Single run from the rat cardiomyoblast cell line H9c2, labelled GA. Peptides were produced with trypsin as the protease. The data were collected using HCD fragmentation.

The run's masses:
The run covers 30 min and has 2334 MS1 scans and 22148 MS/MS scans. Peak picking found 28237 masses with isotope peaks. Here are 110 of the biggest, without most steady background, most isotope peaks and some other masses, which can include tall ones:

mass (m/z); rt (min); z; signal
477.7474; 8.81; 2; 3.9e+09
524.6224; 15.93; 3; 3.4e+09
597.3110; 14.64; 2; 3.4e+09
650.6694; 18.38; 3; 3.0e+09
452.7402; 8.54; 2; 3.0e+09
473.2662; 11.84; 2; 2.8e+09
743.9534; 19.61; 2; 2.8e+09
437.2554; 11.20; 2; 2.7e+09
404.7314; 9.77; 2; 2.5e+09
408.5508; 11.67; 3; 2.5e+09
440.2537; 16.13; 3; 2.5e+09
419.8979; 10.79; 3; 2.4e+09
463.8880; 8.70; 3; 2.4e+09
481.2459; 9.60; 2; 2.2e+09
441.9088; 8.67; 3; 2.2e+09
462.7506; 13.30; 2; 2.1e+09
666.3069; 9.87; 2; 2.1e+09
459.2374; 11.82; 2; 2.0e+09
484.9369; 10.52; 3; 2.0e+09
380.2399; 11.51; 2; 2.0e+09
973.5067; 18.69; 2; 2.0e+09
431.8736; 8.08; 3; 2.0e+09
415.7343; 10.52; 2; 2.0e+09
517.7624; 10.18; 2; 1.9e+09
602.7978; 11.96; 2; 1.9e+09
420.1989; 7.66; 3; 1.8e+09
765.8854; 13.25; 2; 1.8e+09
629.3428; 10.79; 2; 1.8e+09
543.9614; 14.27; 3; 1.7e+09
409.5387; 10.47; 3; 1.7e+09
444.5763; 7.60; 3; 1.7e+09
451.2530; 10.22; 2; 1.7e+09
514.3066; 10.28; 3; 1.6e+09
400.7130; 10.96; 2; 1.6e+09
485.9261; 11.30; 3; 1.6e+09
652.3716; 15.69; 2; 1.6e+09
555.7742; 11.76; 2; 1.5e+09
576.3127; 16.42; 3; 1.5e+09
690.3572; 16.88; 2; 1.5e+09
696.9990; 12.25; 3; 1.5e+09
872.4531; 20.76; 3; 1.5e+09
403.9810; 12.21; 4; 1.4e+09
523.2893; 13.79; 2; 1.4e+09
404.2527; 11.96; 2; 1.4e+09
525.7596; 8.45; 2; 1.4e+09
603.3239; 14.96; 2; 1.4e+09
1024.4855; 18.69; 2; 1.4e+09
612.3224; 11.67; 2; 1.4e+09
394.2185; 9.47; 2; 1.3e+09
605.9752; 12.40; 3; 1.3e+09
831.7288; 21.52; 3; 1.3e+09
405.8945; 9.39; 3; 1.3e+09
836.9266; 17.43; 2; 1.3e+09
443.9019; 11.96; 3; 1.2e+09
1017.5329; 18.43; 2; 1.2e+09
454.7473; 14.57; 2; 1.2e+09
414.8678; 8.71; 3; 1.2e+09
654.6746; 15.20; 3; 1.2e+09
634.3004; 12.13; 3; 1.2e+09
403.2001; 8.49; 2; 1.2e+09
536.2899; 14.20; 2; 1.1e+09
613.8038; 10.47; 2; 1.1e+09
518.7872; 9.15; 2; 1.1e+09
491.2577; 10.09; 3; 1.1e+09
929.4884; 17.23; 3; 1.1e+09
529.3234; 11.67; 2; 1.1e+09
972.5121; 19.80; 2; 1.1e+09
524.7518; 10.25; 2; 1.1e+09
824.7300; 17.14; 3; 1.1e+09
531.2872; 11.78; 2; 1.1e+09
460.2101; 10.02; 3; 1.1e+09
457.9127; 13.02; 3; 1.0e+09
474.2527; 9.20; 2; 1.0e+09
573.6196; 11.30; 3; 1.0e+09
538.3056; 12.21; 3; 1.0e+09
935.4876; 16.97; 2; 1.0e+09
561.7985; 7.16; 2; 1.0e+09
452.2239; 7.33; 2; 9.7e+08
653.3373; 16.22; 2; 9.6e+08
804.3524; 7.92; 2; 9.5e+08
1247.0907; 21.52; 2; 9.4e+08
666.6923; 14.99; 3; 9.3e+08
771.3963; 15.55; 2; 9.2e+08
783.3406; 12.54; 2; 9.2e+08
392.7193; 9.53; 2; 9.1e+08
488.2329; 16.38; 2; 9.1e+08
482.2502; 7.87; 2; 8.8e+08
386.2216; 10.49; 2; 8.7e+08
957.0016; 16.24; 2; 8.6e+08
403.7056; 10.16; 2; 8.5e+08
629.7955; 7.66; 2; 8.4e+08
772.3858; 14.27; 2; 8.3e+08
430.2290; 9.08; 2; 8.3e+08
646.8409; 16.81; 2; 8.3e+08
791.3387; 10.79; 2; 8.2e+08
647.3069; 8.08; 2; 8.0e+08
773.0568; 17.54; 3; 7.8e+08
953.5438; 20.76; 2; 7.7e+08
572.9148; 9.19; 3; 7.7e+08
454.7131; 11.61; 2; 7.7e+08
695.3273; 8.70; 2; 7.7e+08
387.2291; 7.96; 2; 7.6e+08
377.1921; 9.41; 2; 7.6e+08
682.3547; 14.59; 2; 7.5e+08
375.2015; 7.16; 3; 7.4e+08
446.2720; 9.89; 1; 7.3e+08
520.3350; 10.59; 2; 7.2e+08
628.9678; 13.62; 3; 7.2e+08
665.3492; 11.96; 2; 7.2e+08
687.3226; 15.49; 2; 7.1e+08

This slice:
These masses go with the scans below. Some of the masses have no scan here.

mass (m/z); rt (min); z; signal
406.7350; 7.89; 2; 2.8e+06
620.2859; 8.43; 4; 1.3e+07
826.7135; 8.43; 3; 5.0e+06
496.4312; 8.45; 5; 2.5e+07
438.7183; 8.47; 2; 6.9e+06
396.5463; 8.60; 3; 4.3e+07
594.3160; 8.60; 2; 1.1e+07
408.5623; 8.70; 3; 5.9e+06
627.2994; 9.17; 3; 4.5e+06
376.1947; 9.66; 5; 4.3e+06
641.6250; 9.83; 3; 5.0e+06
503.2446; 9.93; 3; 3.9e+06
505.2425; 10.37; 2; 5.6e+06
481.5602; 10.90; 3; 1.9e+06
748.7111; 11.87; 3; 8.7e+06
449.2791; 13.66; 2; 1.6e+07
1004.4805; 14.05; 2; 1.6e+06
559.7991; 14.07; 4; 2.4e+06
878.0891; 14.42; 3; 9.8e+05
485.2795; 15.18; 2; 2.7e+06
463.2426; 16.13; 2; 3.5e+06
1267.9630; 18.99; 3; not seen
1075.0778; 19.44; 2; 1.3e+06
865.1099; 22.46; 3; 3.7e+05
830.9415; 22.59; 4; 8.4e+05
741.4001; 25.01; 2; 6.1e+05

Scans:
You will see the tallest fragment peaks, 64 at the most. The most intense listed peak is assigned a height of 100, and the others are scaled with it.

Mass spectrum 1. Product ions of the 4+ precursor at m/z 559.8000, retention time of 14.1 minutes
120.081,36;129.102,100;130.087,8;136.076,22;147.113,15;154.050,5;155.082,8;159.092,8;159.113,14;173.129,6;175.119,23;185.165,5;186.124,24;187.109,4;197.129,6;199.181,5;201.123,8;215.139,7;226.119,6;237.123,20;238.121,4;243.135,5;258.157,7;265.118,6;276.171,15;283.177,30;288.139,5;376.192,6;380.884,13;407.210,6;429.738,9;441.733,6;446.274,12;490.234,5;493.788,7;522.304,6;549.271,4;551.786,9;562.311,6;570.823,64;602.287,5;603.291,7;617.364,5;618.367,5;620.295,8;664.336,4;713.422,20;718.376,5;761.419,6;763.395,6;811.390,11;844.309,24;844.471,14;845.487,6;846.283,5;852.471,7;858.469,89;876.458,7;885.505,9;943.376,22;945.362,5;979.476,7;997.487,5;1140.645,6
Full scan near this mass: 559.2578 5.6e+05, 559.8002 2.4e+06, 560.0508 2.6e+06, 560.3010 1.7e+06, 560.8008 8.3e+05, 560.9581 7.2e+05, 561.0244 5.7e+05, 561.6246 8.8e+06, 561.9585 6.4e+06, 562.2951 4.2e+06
Ranking:
* FKM[Oxidation]PSFGVSVPGKPTVDASLR - 98%
Matched peaks:
m/z 120.081: imm. F
m/z 175.119: y1
m/z 258.157: b2-H2O
m/z 276.171: b2
m/z 283.177: int PGK
m/z 380.884: y11+++
m/z 429.738: y8++
m/z 446.274: y4
m/z 490.234: b9-H2O++
m/z 493.788: y9++
m/z 522.304: y10++
m/z 562.311: y11-NH3++
m/z 570.823: y11++
m/z 761.419: y7
m/z 811.390: b7
m/z 858.469: y8
m/z 979.476: b9-H2O
m/z 997.487: b9
m/z 1140.645: y11

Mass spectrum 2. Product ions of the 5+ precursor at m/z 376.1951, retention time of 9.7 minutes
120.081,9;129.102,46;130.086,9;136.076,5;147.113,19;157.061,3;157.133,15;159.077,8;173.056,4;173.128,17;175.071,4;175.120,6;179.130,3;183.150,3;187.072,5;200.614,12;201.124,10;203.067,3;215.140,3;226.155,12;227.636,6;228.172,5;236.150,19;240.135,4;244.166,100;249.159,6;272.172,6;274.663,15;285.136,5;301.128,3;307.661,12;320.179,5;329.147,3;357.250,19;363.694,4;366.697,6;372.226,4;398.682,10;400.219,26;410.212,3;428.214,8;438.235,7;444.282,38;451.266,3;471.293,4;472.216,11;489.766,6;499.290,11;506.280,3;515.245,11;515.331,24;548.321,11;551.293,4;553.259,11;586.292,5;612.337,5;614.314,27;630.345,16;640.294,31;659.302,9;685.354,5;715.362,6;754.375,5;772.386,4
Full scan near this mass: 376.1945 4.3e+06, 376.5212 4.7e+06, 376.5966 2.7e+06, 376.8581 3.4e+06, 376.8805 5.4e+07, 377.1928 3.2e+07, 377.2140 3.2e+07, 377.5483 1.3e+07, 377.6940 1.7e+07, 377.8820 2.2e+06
Ranking: unknown

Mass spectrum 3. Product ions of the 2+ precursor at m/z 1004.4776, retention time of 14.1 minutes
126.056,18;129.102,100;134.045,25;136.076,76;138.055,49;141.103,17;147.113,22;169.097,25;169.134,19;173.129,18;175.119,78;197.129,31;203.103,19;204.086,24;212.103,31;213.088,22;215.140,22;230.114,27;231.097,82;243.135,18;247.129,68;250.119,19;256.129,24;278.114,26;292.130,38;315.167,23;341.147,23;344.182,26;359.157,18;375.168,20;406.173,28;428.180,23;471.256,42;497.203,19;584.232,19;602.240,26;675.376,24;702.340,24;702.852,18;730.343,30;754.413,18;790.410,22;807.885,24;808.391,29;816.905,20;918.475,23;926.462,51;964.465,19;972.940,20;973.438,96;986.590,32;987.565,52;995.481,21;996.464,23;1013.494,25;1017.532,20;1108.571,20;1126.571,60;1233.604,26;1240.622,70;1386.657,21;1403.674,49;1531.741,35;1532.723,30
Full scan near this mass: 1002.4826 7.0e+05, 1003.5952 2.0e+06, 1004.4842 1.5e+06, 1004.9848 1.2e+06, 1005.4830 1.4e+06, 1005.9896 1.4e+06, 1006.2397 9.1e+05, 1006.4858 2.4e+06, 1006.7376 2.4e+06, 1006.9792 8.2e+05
Ranking:
* GDSPASSKPVSINYQTEID - 99%
Matched peaks:
m/z 134.045: y1
m/z 136.076: imm. Y
m/z 247.129: y2
m/z 256.129: int SPA
m/z 315.167: int SIN
m/z 341.147: int QTE-H2O
m/z 344.182: int TEI
m/z 359.157: int QTE
m/z 406.173: int NYQ
m/z 428.180: b5
m/z 471.256: int PASSK
m/z 497.203: b6-H2O
m/z 584.232: b7-H2O
m/z 602.240: b7
m/z 702.340: b14++
m/z 730.343: b8
m/z 807.885: b16-H2O++
m/z 808.391: b16-NH3++
m/z 816.905: b16++
m/z 926.462: b10
m/z 995.481: y8
m/z 996.464: b11-NH3
m/z 1013.494: b11
m/z 1108.571: b12-H2O
m/z 1126.571: b12
m/z 1240.622: b13
m/z 1386.657: b14-NH3
m/z 1403.674: b14
m/z 1531.741: b15

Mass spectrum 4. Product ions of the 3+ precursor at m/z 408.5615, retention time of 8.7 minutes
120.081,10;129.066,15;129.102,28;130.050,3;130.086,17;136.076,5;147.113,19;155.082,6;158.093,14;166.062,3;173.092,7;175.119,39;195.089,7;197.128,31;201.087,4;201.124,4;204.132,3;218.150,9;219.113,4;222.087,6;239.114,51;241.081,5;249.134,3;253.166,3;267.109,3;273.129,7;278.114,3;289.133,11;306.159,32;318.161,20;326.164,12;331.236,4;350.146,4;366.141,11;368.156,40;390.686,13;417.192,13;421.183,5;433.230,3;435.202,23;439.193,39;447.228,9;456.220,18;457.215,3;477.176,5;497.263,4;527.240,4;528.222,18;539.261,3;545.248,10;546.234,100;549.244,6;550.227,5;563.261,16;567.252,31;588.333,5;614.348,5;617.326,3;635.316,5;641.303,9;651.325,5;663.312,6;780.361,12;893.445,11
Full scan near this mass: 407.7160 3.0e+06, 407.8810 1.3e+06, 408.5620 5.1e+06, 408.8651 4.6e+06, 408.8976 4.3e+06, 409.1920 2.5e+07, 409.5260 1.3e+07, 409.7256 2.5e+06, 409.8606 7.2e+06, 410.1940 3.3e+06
Ranking:
* IRHEDELLAK - 85%
Matched peaks:
m/z 129.102: y1-H2O
m/z 130.086: y1-NH3
m/z 147.113: y1
m/z 201.124: y2-NH3
m/z 204.132: b3++
m/z 218.150: y2
m/z 253.166: b2-NH3
m/z 326.164: b5++
m/z 331.236: y3
m/z 390.686: b6++
m/z 447.228: b7++
m/z 651.325: b5
m/z 780.361: b6
m/z 893.445: b7

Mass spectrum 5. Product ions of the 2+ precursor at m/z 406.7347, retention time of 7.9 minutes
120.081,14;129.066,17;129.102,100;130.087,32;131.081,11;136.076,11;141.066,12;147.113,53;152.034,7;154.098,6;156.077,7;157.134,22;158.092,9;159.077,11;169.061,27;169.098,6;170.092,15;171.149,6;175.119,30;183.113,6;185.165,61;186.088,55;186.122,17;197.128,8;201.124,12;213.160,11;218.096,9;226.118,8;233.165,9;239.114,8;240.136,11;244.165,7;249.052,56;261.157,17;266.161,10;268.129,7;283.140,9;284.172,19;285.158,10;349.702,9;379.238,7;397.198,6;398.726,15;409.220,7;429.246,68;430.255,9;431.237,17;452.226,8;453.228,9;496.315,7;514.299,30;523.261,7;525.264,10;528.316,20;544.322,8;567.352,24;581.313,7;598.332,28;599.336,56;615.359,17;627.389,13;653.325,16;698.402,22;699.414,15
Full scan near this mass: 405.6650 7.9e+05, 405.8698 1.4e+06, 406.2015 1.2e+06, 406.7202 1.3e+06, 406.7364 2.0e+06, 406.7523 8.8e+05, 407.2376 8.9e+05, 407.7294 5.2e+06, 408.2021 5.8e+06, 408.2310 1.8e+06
Ranking:
* GQVVPANK - 99%
Matched peaks:
m/z 129.102: y1-H2O
m/z 130.087: y1-NH3
m/z 147.113: y1
m/z 158.092: a2
m/z 169.061: b2-NH3
m/z 186.088: b2
m/z 261.157: y2
m/z 268.129: b3-NH3
m/z 283.140: int PAN
m/z 285.158: b3
m/z 429.246: y4
m/z 528.316: y5
m/z 627.389: y6

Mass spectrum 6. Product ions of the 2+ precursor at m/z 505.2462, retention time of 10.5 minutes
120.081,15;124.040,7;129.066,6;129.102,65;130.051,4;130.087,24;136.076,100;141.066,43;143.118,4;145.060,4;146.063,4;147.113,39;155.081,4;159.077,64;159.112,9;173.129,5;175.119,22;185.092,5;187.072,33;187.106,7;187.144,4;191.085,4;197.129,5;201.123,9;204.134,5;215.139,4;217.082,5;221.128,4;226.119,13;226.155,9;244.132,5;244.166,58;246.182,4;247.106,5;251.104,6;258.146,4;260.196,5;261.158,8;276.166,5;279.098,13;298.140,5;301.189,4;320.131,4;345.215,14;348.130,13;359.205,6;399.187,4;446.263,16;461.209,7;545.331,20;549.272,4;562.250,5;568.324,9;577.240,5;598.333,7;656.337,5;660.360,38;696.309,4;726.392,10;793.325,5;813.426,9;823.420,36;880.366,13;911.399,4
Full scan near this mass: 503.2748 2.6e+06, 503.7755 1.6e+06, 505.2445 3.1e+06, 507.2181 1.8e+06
Ranking:
* GEYDVTTPK - 99%
Matched peaks:
m/z 129.102: y1-H2O
m/z 130.087: y1-NH3
m/z 136.076: imm. Y
m/z 147.113: y1
m/z 159.077: a2
m/z 173.129: int VT-CO
m/z 187.072: b2
m/z 201.123: int VT
m/z 226.155: y2-H2O
m/z 244.166: y2
m/z 251.104: int YD-CO
m/z 279.098: int YD
m/z 345.215: y3
m/z 446.263: y4
m/z 545.331: y5
m/z 660.360: y6
m/z 823.420: y7

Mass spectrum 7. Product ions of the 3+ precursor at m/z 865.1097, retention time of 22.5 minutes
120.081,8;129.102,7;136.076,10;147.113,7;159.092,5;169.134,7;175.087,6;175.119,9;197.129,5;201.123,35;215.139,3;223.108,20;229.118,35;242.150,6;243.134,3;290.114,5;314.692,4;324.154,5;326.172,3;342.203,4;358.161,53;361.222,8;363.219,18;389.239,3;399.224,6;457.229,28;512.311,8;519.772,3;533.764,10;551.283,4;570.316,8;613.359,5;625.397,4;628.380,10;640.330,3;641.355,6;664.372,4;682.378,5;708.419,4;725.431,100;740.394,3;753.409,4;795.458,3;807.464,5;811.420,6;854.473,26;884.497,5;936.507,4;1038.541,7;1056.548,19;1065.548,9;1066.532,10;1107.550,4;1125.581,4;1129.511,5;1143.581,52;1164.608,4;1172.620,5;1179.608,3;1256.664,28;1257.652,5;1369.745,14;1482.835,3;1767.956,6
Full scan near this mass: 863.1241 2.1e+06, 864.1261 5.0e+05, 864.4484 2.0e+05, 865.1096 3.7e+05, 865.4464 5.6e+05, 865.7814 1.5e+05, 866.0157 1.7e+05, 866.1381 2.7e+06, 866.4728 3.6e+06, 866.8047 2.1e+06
Ranking:
* SYPVEVFHLEDIVEETGFILEK - 90%
Matched peaks:
m/z 120.081: imm. F
m/z 129.102: y1-H2O
m/z 136.076: imm. Y
m/z 147.113: y1
m/z 223.108: a2
m/z 389.239: y3
m/z 807.464: y7
m/z 936.507: y8
m/z 1065.548: y9
m/z 1164.608: y10

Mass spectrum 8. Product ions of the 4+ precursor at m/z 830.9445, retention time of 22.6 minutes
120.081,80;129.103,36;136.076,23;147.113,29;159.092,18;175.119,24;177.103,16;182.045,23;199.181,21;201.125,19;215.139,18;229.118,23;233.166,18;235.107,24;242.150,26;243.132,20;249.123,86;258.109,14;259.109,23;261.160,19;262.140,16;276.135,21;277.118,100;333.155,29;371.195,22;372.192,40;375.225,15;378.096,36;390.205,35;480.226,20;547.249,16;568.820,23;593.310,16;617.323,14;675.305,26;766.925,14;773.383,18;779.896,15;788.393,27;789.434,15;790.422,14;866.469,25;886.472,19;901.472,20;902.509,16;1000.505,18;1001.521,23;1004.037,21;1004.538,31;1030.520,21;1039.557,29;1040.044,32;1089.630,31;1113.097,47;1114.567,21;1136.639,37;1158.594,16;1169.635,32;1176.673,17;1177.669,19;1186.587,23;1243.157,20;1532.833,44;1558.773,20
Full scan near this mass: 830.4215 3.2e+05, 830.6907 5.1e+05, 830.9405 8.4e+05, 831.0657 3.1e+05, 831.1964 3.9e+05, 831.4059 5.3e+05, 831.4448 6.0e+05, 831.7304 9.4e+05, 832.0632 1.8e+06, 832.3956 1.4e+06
Ranking:
* EFLLGFQFIFASMQKPEGLPHITDVVLDK selected as M+1 - 98%
Matched peaks:
m/z 120.081: imm. F
m/z 129.103: y1-H2O
m/z 147.113: y1
m/z 201.125: int LD-CO
m/z 215.139: int IT
m/z 229.118: int LD
m/z 233.166: int FL-CO
m/z 249.123: a2
m/z 259.109: b2-H2O
m/z 261.160: int FL
m/z 262.140: y2
m/z 276.135: int FQ
m/z 277.118: b2
m/z 333.155: int GFQ
m/z 372.192: b3-H2O
m/z 375.225: y3
m/z 390.205: b3
m/z 480.226: int GFQF
m/z 568.820: y10++
m/z 766.925: y14++
m/z 789.434: y7
m/z 886.472: y16-NH3++
m/z 902.509: y8
m/z 1004.037: y18++
m/z 1004.538: y18++ M+1
m/z 1039.557: y19++
m/z 1113.097: y20++
m/z 1136.639: y10
m/z 1169.635: y21++
m/z 1243.157: y22++
m/z 1532.833: y14

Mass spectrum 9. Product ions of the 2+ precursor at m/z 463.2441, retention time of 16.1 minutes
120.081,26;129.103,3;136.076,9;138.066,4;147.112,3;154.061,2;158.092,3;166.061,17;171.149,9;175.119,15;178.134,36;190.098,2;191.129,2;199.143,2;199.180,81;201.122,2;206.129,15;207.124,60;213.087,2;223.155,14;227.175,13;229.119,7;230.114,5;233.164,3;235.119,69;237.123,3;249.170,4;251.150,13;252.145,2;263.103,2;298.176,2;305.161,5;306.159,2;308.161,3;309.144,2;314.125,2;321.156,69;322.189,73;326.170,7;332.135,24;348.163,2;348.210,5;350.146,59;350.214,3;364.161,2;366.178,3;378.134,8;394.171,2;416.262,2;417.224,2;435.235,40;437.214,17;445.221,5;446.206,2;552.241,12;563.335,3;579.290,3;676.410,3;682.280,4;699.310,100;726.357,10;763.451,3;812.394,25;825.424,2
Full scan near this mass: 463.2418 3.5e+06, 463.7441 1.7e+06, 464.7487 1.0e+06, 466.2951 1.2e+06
Ranking: no reliable match

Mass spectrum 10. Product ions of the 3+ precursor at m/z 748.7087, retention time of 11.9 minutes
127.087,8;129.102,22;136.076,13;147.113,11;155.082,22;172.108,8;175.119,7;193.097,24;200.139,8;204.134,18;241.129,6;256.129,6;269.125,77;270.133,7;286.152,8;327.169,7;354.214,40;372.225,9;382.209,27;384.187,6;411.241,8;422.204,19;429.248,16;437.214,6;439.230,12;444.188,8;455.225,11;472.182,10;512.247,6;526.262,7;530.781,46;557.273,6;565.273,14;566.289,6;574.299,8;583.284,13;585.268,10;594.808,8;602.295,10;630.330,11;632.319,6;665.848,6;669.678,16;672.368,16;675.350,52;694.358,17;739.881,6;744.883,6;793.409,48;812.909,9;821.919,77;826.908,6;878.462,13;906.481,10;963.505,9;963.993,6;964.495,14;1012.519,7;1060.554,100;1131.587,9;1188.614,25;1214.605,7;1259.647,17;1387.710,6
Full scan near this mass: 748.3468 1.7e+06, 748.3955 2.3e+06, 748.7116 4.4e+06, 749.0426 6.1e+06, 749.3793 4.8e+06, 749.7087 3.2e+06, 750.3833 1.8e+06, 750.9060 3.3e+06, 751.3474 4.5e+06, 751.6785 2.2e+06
Ranking:
* GYPGNIGPTGAAGAPGPHGSVGPAGK - 99%
Matched peaks:
m/z 127.087: int PG-CO
m/z 129.102: y1-H2O
m/z 136.076: imm. Y
m/z 147.113: y1
m/z 155.082: int PG
m/z 193.097: a2
m/z 204.134: y2
m/z 256.129: int GPT
m/z 269.125: int PGN
m/z 327.169: int PTGA
m/z 354.214: y4-H2O
m/z 372.225: y4
m/z 382.209: int PGNI
m/z 429.248: y5
m/z 439.230: int PGNIG
m/z 455.225: int PTGAAG
m/z 472.182: b5-NH3
m/z 530.781: y12++
m/z 574.299: a6
m/z 585.268: b6-NH3
m/z 594.808: y14++
m/z 602.295: b6
m/z 630.330: y15++
m/z 665.848: y16++
m/z 672.368: y8
m/z 675.350: y24+++
m/z 694.358: y17++
m/z 744.883: y18++
m/z 793.409: y19++
m/z 812.909: y20-H2O++
m/z 821.919: y20++
m/z 878.462: y21++
m/z 906.481: y10
m/z 963.505: y11
m/z 963.993: y23++
m/z 964.495: y23++ M+1
m/z 1012.519: y24++
m/z 1060.554: y12
m/z 1131.587: y13
m/z 1188.614: y14
m/z 1259.647: y15
m/z 1387.710: y17

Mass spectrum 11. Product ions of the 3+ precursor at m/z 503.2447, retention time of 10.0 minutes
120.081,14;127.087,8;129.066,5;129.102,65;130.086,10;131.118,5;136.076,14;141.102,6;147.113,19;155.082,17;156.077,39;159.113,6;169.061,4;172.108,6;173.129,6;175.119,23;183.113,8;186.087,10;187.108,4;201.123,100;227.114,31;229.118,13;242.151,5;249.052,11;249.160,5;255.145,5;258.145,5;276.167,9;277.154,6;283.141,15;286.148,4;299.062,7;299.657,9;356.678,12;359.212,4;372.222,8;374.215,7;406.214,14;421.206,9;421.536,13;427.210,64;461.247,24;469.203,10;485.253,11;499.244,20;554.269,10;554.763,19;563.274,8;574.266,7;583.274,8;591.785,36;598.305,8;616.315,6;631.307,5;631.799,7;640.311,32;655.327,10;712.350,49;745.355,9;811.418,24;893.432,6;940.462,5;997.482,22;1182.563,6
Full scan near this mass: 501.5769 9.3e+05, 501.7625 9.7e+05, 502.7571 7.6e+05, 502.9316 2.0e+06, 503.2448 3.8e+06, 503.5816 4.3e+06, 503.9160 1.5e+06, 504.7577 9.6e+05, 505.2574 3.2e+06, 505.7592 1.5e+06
Ranking:
* DLPGQGEVGGHSQAR - 99%
Matched peaks:
m/z 127.087: int PG-CO
m/z 155.082: int PG
m/z 175.119: y1
m/z 186.087: int GQ
m/z 201.123: a2
m/z 229.118: b2
m/z 283.141: int PGQ
m/z 299.657: y5++
m/z 356.678: y7++
m/z 374.215: y3
m/z 406.214: y8++
m/z 427.210: y13+++
m/z 461.247: y4
m/z 469.203: int PGQGE
m/z 499.244: y10++
m/z 554.269: y11-H2O++
m/z 554.763: y11-NH3++
m/z 563.274: y11++
m/z 583.274: y12-NH3++
m/z 591.785: y12++
m/z 598.305: y5
m/z 631.307: y13-H2O++
m/z 631.799: b13++
m/z 640.311: y13++
m/z 655.327: y6
m/z 712.350: y7
m/z 811.418: y8
m/z 940.462: y9
m/z 997.482: y10
m/z 1182.563: y12

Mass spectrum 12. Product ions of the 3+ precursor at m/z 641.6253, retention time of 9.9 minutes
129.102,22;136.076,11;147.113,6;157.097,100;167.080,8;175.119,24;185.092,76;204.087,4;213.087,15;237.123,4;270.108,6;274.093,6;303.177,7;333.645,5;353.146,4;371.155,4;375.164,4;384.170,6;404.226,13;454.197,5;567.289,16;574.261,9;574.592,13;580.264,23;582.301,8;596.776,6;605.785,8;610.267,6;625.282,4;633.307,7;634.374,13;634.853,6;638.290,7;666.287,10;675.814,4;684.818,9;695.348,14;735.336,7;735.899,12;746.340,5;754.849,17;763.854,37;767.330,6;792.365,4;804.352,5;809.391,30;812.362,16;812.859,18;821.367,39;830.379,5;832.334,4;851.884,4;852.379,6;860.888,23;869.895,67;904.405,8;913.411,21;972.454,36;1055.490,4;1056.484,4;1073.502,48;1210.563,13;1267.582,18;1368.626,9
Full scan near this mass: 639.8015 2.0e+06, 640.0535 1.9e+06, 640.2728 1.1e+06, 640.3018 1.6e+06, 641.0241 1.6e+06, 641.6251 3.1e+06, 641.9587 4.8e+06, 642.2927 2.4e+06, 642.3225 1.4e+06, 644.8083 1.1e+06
Ranking:
* PSPDGTTGHTYNQYTQR - 99%
Matched peaks:
m/z 136.076: imm. Y
m/z 157.097: a2
m/z 167.080: b2-H2O
m/z 175.119: y1
m/z 185.092: b2
m/z 213.087: int PD
m/z 270.108: int PDG
m/z 303.177: y2
m/z 371.155: int PDGT
m/z 404.226: y3
m/z 454.197: b5
m/z 567.289: y4
m/z 580.264: y15+++
m/z 596.776: y9-H2O++
m/z 605.785: y9++
m/z 675.814: y11-H2O++
m/z 684.818: y11++
m/z 695.348: y5
m/z 735.336: y12++
m/z 754.849: y13-H2O++
m/z 763.854: y13++
m/z 792.365: y6-NH3
m/z 809.391: y6
m/z 812.362: y14-H2O++
m/z 812.859: y14-NH3++
m/z 821.367: y14++
m/z 860.888: y15-H2O++
m/z 869.895: y15++
m/z 904.405: y16-H2O++
m/z 913.411: y16++
m/z 972.454: y7
m/z 1055.490: y8-H2O
m/z 1056.484: y8-NH3
m/z 1073.502: y8
m/z 1210.563: y9
m/z 1267.582: y10
m/z 1368.626: y11

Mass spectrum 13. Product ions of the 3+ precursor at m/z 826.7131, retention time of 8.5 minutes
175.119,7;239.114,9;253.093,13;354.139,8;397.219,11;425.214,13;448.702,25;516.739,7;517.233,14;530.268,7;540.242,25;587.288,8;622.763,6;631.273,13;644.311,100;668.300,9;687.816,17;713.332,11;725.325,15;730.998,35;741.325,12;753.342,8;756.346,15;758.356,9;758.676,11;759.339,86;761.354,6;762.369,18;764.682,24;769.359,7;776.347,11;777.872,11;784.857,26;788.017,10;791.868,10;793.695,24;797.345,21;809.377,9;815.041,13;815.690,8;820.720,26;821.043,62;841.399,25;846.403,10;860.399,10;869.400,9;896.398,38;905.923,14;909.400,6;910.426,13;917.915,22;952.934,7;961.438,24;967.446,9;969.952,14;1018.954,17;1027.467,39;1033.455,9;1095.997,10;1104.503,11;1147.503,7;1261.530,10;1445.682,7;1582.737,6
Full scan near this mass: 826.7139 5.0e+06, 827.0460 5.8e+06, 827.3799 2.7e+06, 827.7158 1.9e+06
Ranking:
* VSTHDQELGHLNNHHNGGPGGSGR selected as M+1 - 90%
Matched peaks:
m/z 175.119: y1
m/z 354.139: int THD
m/z 397.219: a4
m/z 425.214: b4
m/z 516.739: y11++
m/z 530.268: y6
m/z 540.242: b5
m/z 587.288: y7
m/z 644.311: y8
m/z 668.300: b6
m/z 741.325: y9-NH3
m/z 758.356: y9
m/z 791.868: b14++
m/z 797.345: b7
m/z 860.399: b15++
m/z 910.426: b8
m/z 967.446: b9
m/z 1104.503: b10
m/z 1445.682: b13
m/z 1582.737: b14

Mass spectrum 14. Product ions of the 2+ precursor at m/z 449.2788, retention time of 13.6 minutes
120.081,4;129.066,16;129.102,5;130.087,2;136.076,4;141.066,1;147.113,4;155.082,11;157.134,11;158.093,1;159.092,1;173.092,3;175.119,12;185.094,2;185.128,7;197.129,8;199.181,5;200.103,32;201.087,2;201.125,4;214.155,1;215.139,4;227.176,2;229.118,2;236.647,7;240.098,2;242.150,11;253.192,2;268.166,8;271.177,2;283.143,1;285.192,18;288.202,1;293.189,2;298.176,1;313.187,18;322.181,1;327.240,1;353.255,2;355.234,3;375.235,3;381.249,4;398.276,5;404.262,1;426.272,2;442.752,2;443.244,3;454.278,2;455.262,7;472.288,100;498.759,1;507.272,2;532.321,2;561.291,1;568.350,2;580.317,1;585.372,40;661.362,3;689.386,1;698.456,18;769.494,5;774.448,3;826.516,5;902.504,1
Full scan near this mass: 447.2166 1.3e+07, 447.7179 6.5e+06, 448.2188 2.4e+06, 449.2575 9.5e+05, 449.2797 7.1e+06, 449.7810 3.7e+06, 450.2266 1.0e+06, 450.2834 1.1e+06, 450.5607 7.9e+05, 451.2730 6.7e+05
Ranking:
* AGALLPSIR - 99%
Matched peaks:
m/z 129.066: b2
m/z 157.134: int AL-CO
m/z 158.093: y1-NH3
m/z 175.119: y1
m/z 185.128: int AL
m/z 199.181: int LL-CO
m/z 200.103: b3
m/z 201.125: int SI
m/z 227.176: int LL
m/z 236.647: y4++
m/z 242.150: int GAL
m/z 271.177: y2-NH3
m/z 285.192: a4
m/z 288.202: y2
m/z 293.189: y5++
m/z 298.176: int LPS
m/z 313.187: b4
m/z 355.234: int GALL
m/z 375.235: y3
m/z 398.276: a5
m/z 426.272: b5
m/z 454.278: y4-H2O
m/z 455.262: y4-NH3
m/z 472.288: y4
m/z 568.350: y5-NH3
m/z 585.372: y5
m/z 698.456: y6
m/z 769.494: y7
m/z 826.516: y8

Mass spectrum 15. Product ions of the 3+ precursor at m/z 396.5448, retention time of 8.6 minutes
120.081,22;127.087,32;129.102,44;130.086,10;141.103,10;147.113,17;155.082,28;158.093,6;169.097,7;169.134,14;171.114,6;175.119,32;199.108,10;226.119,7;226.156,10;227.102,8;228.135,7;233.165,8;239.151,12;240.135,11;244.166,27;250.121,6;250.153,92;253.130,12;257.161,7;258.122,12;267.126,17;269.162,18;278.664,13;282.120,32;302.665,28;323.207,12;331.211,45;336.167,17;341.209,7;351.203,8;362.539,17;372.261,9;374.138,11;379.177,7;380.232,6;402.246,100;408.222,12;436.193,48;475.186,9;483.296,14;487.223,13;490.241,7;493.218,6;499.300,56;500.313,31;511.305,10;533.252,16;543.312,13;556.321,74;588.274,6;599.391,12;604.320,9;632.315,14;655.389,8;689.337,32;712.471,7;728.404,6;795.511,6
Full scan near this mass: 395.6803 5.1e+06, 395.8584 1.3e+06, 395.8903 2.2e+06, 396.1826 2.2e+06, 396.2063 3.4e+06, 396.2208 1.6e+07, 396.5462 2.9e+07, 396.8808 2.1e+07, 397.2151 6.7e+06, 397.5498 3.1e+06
Ranking:
* SGHPGPVGPAGVR - 90%
Matched peaks:
m/z 127.087: int PG-CO
m/z 141.103: int PA-CO
m/z 155.082: int PG
m/z 158.093: y1-NH3
m/z 169.097: int PA
m/z 175.119: y1
m/z 226.119: int GPA
m/z 228.135: int AGV
m/z 250.153: y5++
m/z 257.161: y2-NH3
m/z 258.122: b6-H2O++
m/z 267.126: b6++
m/z 278.664: y6++
m/z 282.120: b3
m/z 331.211: y3
m/z 336.167: b8-H2O++
m/z 351.203: int PGPV
m/z 379.177: b4
m/z 402.246: y4
m/z 408.222: int PGPVG
m/z 436.193: b5
m/z 499.300: y5
m/z 533.252: b6
m/z 556.321: y6
m/z 604.320: a7
m/z 632.315: b7
m/z 655.389: y7
m/z 689.337: b8
Probably mixed in: TPEM[Oxidation]IVQKPK [z=3] - y1 147.113, b2 199.108, y2 244.166, y3 372.261, b4 475.186, b5 588.274, y5 599.391, y6 712.471

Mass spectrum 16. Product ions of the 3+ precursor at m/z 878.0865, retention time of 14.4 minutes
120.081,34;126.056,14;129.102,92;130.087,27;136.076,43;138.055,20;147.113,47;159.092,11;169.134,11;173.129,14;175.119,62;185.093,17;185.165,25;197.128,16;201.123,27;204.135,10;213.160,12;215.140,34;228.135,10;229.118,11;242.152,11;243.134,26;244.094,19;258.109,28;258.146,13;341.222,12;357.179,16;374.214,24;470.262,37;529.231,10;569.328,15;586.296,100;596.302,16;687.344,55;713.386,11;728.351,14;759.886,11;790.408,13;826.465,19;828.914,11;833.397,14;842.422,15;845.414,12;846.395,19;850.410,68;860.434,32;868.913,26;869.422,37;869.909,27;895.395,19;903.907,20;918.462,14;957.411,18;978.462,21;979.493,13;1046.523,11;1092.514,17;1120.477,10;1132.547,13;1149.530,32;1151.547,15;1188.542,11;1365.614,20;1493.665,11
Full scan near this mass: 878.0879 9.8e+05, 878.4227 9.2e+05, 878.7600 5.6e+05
Ranking:
* VIQEVSGLPSEGASEGNQYTPDAQR - 99%
Matched peaks:
m/z 136.076: imm. Y
m/z 175.119: y1
m/z 185.093: int PS
m/z 185.165: a2
m/z 201.123: int EV-CO
m/z 213.160: b2
m/z 229.118: int EV
m/z 242.152: int IQ
m/z 258.109: int QE
m/z 258.146: int SGL
m/z 341.222: b3
m/z 357.179: int QEV
m/z 374.214: y3
m/z 470.262: b4
m/z 569.328: b5
m/z 586.296: y5
m/z 687.344: y6
m/z 713.386: b7
m/z 826.465: b8
m/z 850.410: y7
m/z 895.395: y17-NH3++
m/z 903.907: y17++
m/z 978.462: y8
m/z 1092.514: y9
m/z 1149.530: y10
m/z 1365.614: y12
m/z 1493.665: y14

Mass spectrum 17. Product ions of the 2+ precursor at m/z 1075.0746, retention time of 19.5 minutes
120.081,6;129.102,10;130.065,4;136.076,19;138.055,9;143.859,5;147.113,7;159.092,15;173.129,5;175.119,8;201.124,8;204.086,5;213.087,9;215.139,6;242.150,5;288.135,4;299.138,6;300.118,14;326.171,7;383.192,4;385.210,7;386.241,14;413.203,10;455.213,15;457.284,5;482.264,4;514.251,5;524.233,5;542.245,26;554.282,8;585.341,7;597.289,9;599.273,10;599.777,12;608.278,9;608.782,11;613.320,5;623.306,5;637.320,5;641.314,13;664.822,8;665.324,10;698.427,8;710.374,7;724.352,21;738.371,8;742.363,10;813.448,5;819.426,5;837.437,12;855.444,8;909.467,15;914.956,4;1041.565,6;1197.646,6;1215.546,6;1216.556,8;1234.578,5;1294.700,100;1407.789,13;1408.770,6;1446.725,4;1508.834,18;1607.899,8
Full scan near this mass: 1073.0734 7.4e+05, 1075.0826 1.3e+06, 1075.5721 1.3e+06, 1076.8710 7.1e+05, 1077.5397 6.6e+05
Ranking:
* SPDLEVTLPGVEVDIQAPAAK - 99%
Matched peaks:
m/z 129.102: y1-H2O
m/z 147.113: y1
m/z 201.124: y2-NH3
m/z 213.087: int PD
m/z 215.139: int TL
m/z 242.150: int IQ
m/z 300.118: b3
m/z 326.171: int PDL
m/z 383.192: int PGVE
m/z 385.210: a4
m/z 386.241: y4
m/z 413.203: b4
m/z 455.213: int PDLE
m/z 482.264: int PGVEV
m/z 514.251: a5
m/z 524.233: b5-H2O
m/z 542.245: b5
m/z 554.282: int PDLEV
m/z 585.341: y6
m/z 597.289: int PGVEVD
m/z 613.320: a6
m/z 623.306: b6-H2O
m/z 641.314: b6
m/z 698.427: y7
m/z 724.352: b7-H2O
m/z 742.363: b7
m/z 813.448: y8
m/z 837.437: b8-H2O
m/z 855.444: b8
m/z 1041.565: y10
m/z 1197.646: y12
m/z 1294.700: y13
m/z 1407.789: y14
m/z 1508.834: y15
m/z 1607.899: y16

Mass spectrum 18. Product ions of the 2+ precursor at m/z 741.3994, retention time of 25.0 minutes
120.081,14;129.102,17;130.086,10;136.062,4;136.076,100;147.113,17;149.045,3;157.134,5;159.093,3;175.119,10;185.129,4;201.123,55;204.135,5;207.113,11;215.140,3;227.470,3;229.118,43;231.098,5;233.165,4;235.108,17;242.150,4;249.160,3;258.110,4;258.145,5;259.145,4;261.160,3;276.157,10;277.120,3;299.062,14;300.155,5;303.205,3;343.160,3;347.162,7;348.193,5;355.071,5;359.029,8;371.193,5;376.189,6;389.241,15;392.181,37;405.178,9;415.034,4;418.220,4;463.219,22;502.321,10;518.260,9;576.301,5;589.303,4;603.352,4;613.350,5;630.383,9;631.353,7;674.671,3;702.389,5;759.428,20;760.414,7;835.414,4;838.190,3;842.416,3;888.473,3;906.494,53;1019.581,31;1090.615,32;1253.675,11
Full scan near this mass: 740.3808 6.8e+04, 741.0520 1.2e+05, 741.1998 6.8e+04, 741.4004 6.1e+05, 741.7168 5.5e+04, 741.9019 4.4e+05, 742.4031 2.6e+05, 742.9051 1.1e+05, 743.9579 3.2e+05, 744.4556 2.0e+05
Ranking:
* DLYALFEQILEK - 99%
Matched peaks:
m/z 120.081: imm. F
m/z 129.102: y1-H2O
m/z 130.086: y1-NH3
m/z 136.076: imm. Y
m/z 147.113: y1
m/z 157.134: int AL-CO
m/z 185.129: int AL
m/z 201.123: a2
m/z 207.113: int YA-CO
m/z 229.118: b2
m/z 233.165: int LF-CO
m/z 235.108: int YA
m/z 242.150: int QI
m/z 258.110: int EQ
m/z 258.145: y2-H2O
m/z 261.160: int LF
m/z 276.157: y2
m/z 277.120: int FE
m/z 348.193: int LYA
m/z 371.193: int EQI
m/z 389.241: y3
m/z 392.181: b3
m/z 405.178: int FEQ
m/z 463.219: b4
m/z 502.321: y4
m/z 518.260: int LFEQ
m/z 576.301: b5
m/z 613.350: y5-NH3
m/z 630.383: y5
m/z 759.428: y6
m/z 888.473: y7-H2O
m/z 906.494: y7
m/z 1019.581: y8
m/z 1090.615: y9
m/z 1253.675: y10

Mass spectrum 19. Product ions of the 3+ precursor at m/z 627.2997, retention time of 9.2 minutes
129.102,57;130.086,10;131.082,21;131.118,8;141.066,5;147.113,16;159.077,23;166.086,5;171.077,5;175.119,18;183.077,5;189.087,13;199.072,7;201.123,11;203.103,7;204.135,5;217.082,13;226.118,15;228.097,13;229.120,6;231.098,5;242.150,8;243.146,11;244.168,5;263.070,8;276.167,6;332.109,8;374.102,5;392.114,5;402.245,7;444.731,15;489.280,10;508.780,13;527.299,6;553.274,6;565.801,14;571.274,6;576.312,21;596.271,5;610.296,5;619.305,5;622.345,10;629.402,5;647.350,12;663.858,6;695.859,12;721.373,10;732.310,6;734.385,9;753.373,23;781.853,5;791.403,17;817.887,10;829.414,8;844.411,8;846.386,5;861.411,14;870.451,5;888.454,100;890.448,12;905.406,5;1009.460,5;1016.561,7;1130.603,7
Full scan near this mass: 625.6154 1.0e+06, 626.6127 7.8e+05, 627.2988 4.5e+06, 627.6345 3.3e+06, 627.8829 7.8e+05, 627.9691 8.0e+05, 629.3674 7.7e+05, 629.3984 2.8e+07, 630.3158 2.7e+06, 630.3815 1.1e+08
Ranking:
* ASSEDM[Oxidation]LNKPGSASSGVAR - 99%
Matched peaks:
m/z 131.082: a2
m/z 141.066: b2-H2O
m/z 159.077: b2
m/z 175.119: y1
m/z 189.087: int SE-CO
m/z 199.072: int SE-H2O
m/z 217.082: int SE
m/z 228.097: b3-H2O
m/z 243.146: int NK
m/z 263.070: int DM[Oxidation]
m/z 332.109: int SED
m/z 374.102: int EDM[Oxidation]-H2O
m/z 392.114: int EDM[Oxidation]
m/z 402.245: y4
m/z 444.731: y10++
m/z 489.280: y5
m/z 508.780: y11++
m/z 565.801: y12++
m/z 576.312: y6
m/z 622.345: y13++
m/z 647.350: y7
m/z 663.858: y14-CH4SO++
m/z 695.859: y14++
m/z 721.373: y15-CH4SO++
m/z 734.385: y8
m/z 753.373: y15++
m/z 791.403: y9
m/z 817.887: y16++
m/z 829.414: y17-CH4SO++
m/z 861.411: y17++
m/z 870.451: y10-H2O
m/z 888.454: y10
m/z 1016.561: y11
m/z 1130.603: y12

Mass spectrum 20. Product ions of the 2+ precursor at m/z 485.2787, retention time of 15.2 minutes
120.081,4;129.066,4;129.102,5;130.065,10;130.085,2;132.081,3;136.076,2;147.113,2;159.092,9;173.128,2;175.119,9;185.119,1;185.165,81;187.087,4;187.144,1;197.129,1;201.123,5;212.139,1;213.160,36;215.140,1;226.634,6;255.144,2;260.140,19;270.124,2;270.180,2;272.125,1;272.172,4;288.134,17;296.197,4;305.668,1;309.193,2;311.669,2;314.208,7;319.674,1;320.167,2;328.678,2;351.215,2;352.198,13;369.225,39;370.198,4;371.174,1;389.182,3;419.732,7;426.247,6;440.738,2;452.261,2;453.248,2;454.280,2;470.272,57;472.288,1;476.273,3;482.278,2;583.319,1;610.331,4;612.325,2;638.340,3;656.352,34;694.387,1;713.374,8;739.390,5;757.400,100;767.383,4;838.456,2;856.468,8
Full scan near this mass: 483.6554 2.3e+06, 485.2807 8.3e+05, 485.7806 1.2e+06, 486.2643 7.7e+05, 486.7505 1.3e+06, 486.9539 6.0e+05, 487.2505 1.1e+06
Ranking:
* LVTWTPPR - 50%
* IVTWTPPR - 50%
Matched peaks under the best match:
m/z 159.092: imm. W
m/z 173.128: int VT-CO
m/z 175.119: y1
m/z 185.165: a2
m/z 201.123: int VT
m/z 213.160: b2
m/z 226.634: y4-H2O++
m/z 255.144: y2-NH3
m/z 260.140: int TW-CO
m/z 270.124: int TW-H2O
m/z 272.172: y2
m/z 288.134: int TW
m/z 296.197: b3-H2O
m/z 314.208: b3
m/z 319.674: y5-H2O++
m/z 320.167: y5-NH3++
m/z 328.678: y5++
m/z 351.215: y3-H2O
m/z 352.198: y3-NH3
m/z 369.225: y3
m/z 370.198: y6-H2O++
m/z 371.174: int TWT-H2O
m/z 389.182: int TWT
m/z 419.732: y7-H2O++
m/z 452.261: y4-H2O
m/z 453.248: y4-NH3
m/z 470.272: y4
m/z 476.273: precursor-H2O++
m/z 482.278: b4-H2O
m/z 583.319: b5-H2O
m/z 638.340: y5-H2O
m/z 656.352: y5
m/z 739.390: y6-H2O
m/z 757.400: y6
m/z 838.456: y7-H2O
m/z 856.468: y7

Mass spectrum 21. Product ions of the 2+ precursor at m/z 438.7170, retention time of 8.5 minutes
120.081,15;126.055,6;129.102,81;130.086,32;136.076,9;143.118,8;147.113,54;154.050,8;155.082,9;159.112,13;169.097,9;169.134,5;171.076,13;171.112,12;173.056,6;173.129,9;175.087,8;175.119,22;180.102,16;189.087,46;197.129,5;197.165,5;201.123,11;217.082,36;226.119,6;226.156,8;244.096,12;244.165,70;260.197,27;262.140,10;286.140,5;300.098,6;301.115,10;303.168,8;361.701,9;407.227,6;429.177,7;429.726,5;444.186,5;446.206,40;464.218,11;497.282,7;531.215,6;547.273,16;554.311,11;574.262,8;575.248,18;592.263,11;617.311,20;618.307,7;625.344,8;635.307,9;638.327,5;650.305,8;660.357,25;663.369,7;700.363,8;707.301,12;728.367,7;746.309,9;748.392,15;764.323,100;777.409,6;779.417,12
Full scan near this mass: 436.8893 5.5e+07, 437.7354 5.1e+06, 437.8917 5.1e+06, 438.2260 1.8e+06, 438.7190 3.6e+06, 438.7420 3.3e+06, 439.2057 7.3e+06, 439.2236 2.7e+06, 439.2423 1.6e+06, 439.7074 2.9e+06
Ranking:
* SEISTDPK - 50%
* SELSTDPK - 50%
Matched peaks under the best match:
m/z 129.102: y1-H2O
m/z 130.086: y1-NH3
m/z 147.113: y1
m/z 189.087: a2
m/z 217.082: b2
m/z 226.156: y2-H2O
m/z 244.165: y2
m/z 547.273: y5
m/z 660.357: y6

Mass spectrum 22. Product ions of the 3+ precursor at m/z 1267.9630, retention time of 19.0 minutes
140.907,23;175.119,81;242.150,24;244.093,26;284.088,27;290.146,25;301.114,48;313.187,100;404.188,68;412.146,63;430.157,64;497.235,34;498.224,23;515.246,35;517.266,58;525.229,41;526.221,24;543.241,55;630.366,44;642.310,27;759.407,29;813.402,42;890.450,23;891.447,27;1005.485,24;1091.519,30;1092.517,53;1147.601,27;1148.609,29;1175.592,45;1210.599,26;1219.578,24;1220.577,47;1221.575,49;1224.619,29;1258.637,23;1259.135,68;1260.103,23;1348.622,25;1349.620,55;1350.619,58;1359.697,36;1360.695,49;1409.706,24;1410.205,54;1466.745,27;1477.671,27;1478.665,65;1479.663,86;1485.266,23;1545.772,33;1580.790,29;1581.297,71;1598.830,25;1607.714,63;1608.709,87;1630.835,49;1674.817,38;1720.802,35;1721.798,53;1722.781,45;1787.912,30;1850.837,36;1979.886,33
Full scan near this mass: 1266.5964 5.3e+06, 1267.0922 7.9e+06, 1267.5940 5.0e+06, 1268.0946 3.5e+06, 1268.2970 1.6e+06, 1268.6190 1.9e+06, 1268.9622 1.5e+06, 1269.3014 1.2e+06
Ranking:
* EGDQIVGATIYFDNLQSGEVTQLLNTM[Oxidation]GHHTVGLK - 60%
Matched peaks:
m/z 284.088: b3-H2O
m/z 412.146: b4-H2O
m/z 430.157: b4
m/z 515.246: a5
m/z 525.229: b5-H2O
m/z 543.241: b5
m/z 642.310: b6
m/z 1210.599: y11
m/z 1409.706: y25++
m/z 1410.205: y25++ M+1
m/z 1580.790: y29++
m/z 1581.297: y29++ M+1
Probably mixed in: IAQLEEELEEEQSNMELLNDR [z=2] - y1 175.119, y2 290.146, b3 313.187, y3 404.188, b7 813.402, y9 1091.519, y10 1219.578, y11 1348.622

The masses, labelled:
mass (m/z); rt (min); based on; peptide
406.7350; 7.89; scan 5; GQVVPANK
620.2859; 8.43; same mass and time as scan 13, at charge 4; VSTHDQELGHLNNHHNGGPGGSGR selected as M+1
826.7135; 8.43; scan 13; VSTHDQELGHLNNHHNGGPGGSGR selected as M+1
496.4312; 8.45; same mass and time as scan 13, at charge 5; VSTHDQELGHLNNHHNGGPGGSGR selected as M+1
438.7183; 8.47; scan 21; SEISTDPK (I or L uncertain)
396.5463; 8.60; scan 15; SGHPGPVGPAGVR
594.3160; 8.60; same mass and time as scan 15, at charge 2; SGHPGPVGPAGVR
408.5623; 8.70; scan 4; IRHEDELLAK
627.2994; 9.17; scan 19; ASSEDM[Oxidation]LNKPGSASSGVAR
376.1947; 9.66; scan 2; no label
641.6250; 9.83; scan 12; PSPDGTTGHTYNQYTQR
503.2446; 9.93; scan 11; DLPGQGEVGGHSQAR
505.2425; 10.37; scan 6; GEYDVTTPK
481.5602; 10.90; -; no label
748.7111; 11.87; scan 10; GYPGNIGPTGAAGAPGPHGSVGPAGK
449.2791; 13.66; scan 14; AGALLPSIR
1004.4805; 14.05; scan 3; GDSPASSKPVSINYQTEID
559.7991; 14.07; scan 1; FKM[Oxidation]PSFGVSVPGKPTVDASLR
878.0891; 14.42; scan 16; VIQEVSGLPSEGASEGNQYTPDAQR
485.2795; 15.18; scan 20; LVTWTPPR (I or L uncertain)
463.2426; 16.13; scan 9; no label
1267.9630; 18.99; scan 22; EGDQIVGATIYFDNLQSGEVTQLLNTM[Oxidation]GHHTVGLK (uncertain)
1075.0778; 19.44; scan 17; SPDLEVTLPGVEVDIQAPAAK
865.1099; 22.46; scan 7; SYPVEVFHLEDIVEETGFILEK
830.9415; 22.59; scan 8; EFLLGFQFIFASMQKPEGLPHITDVVLDK selected as M+1
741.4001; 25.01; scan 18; DLYALFEQILEK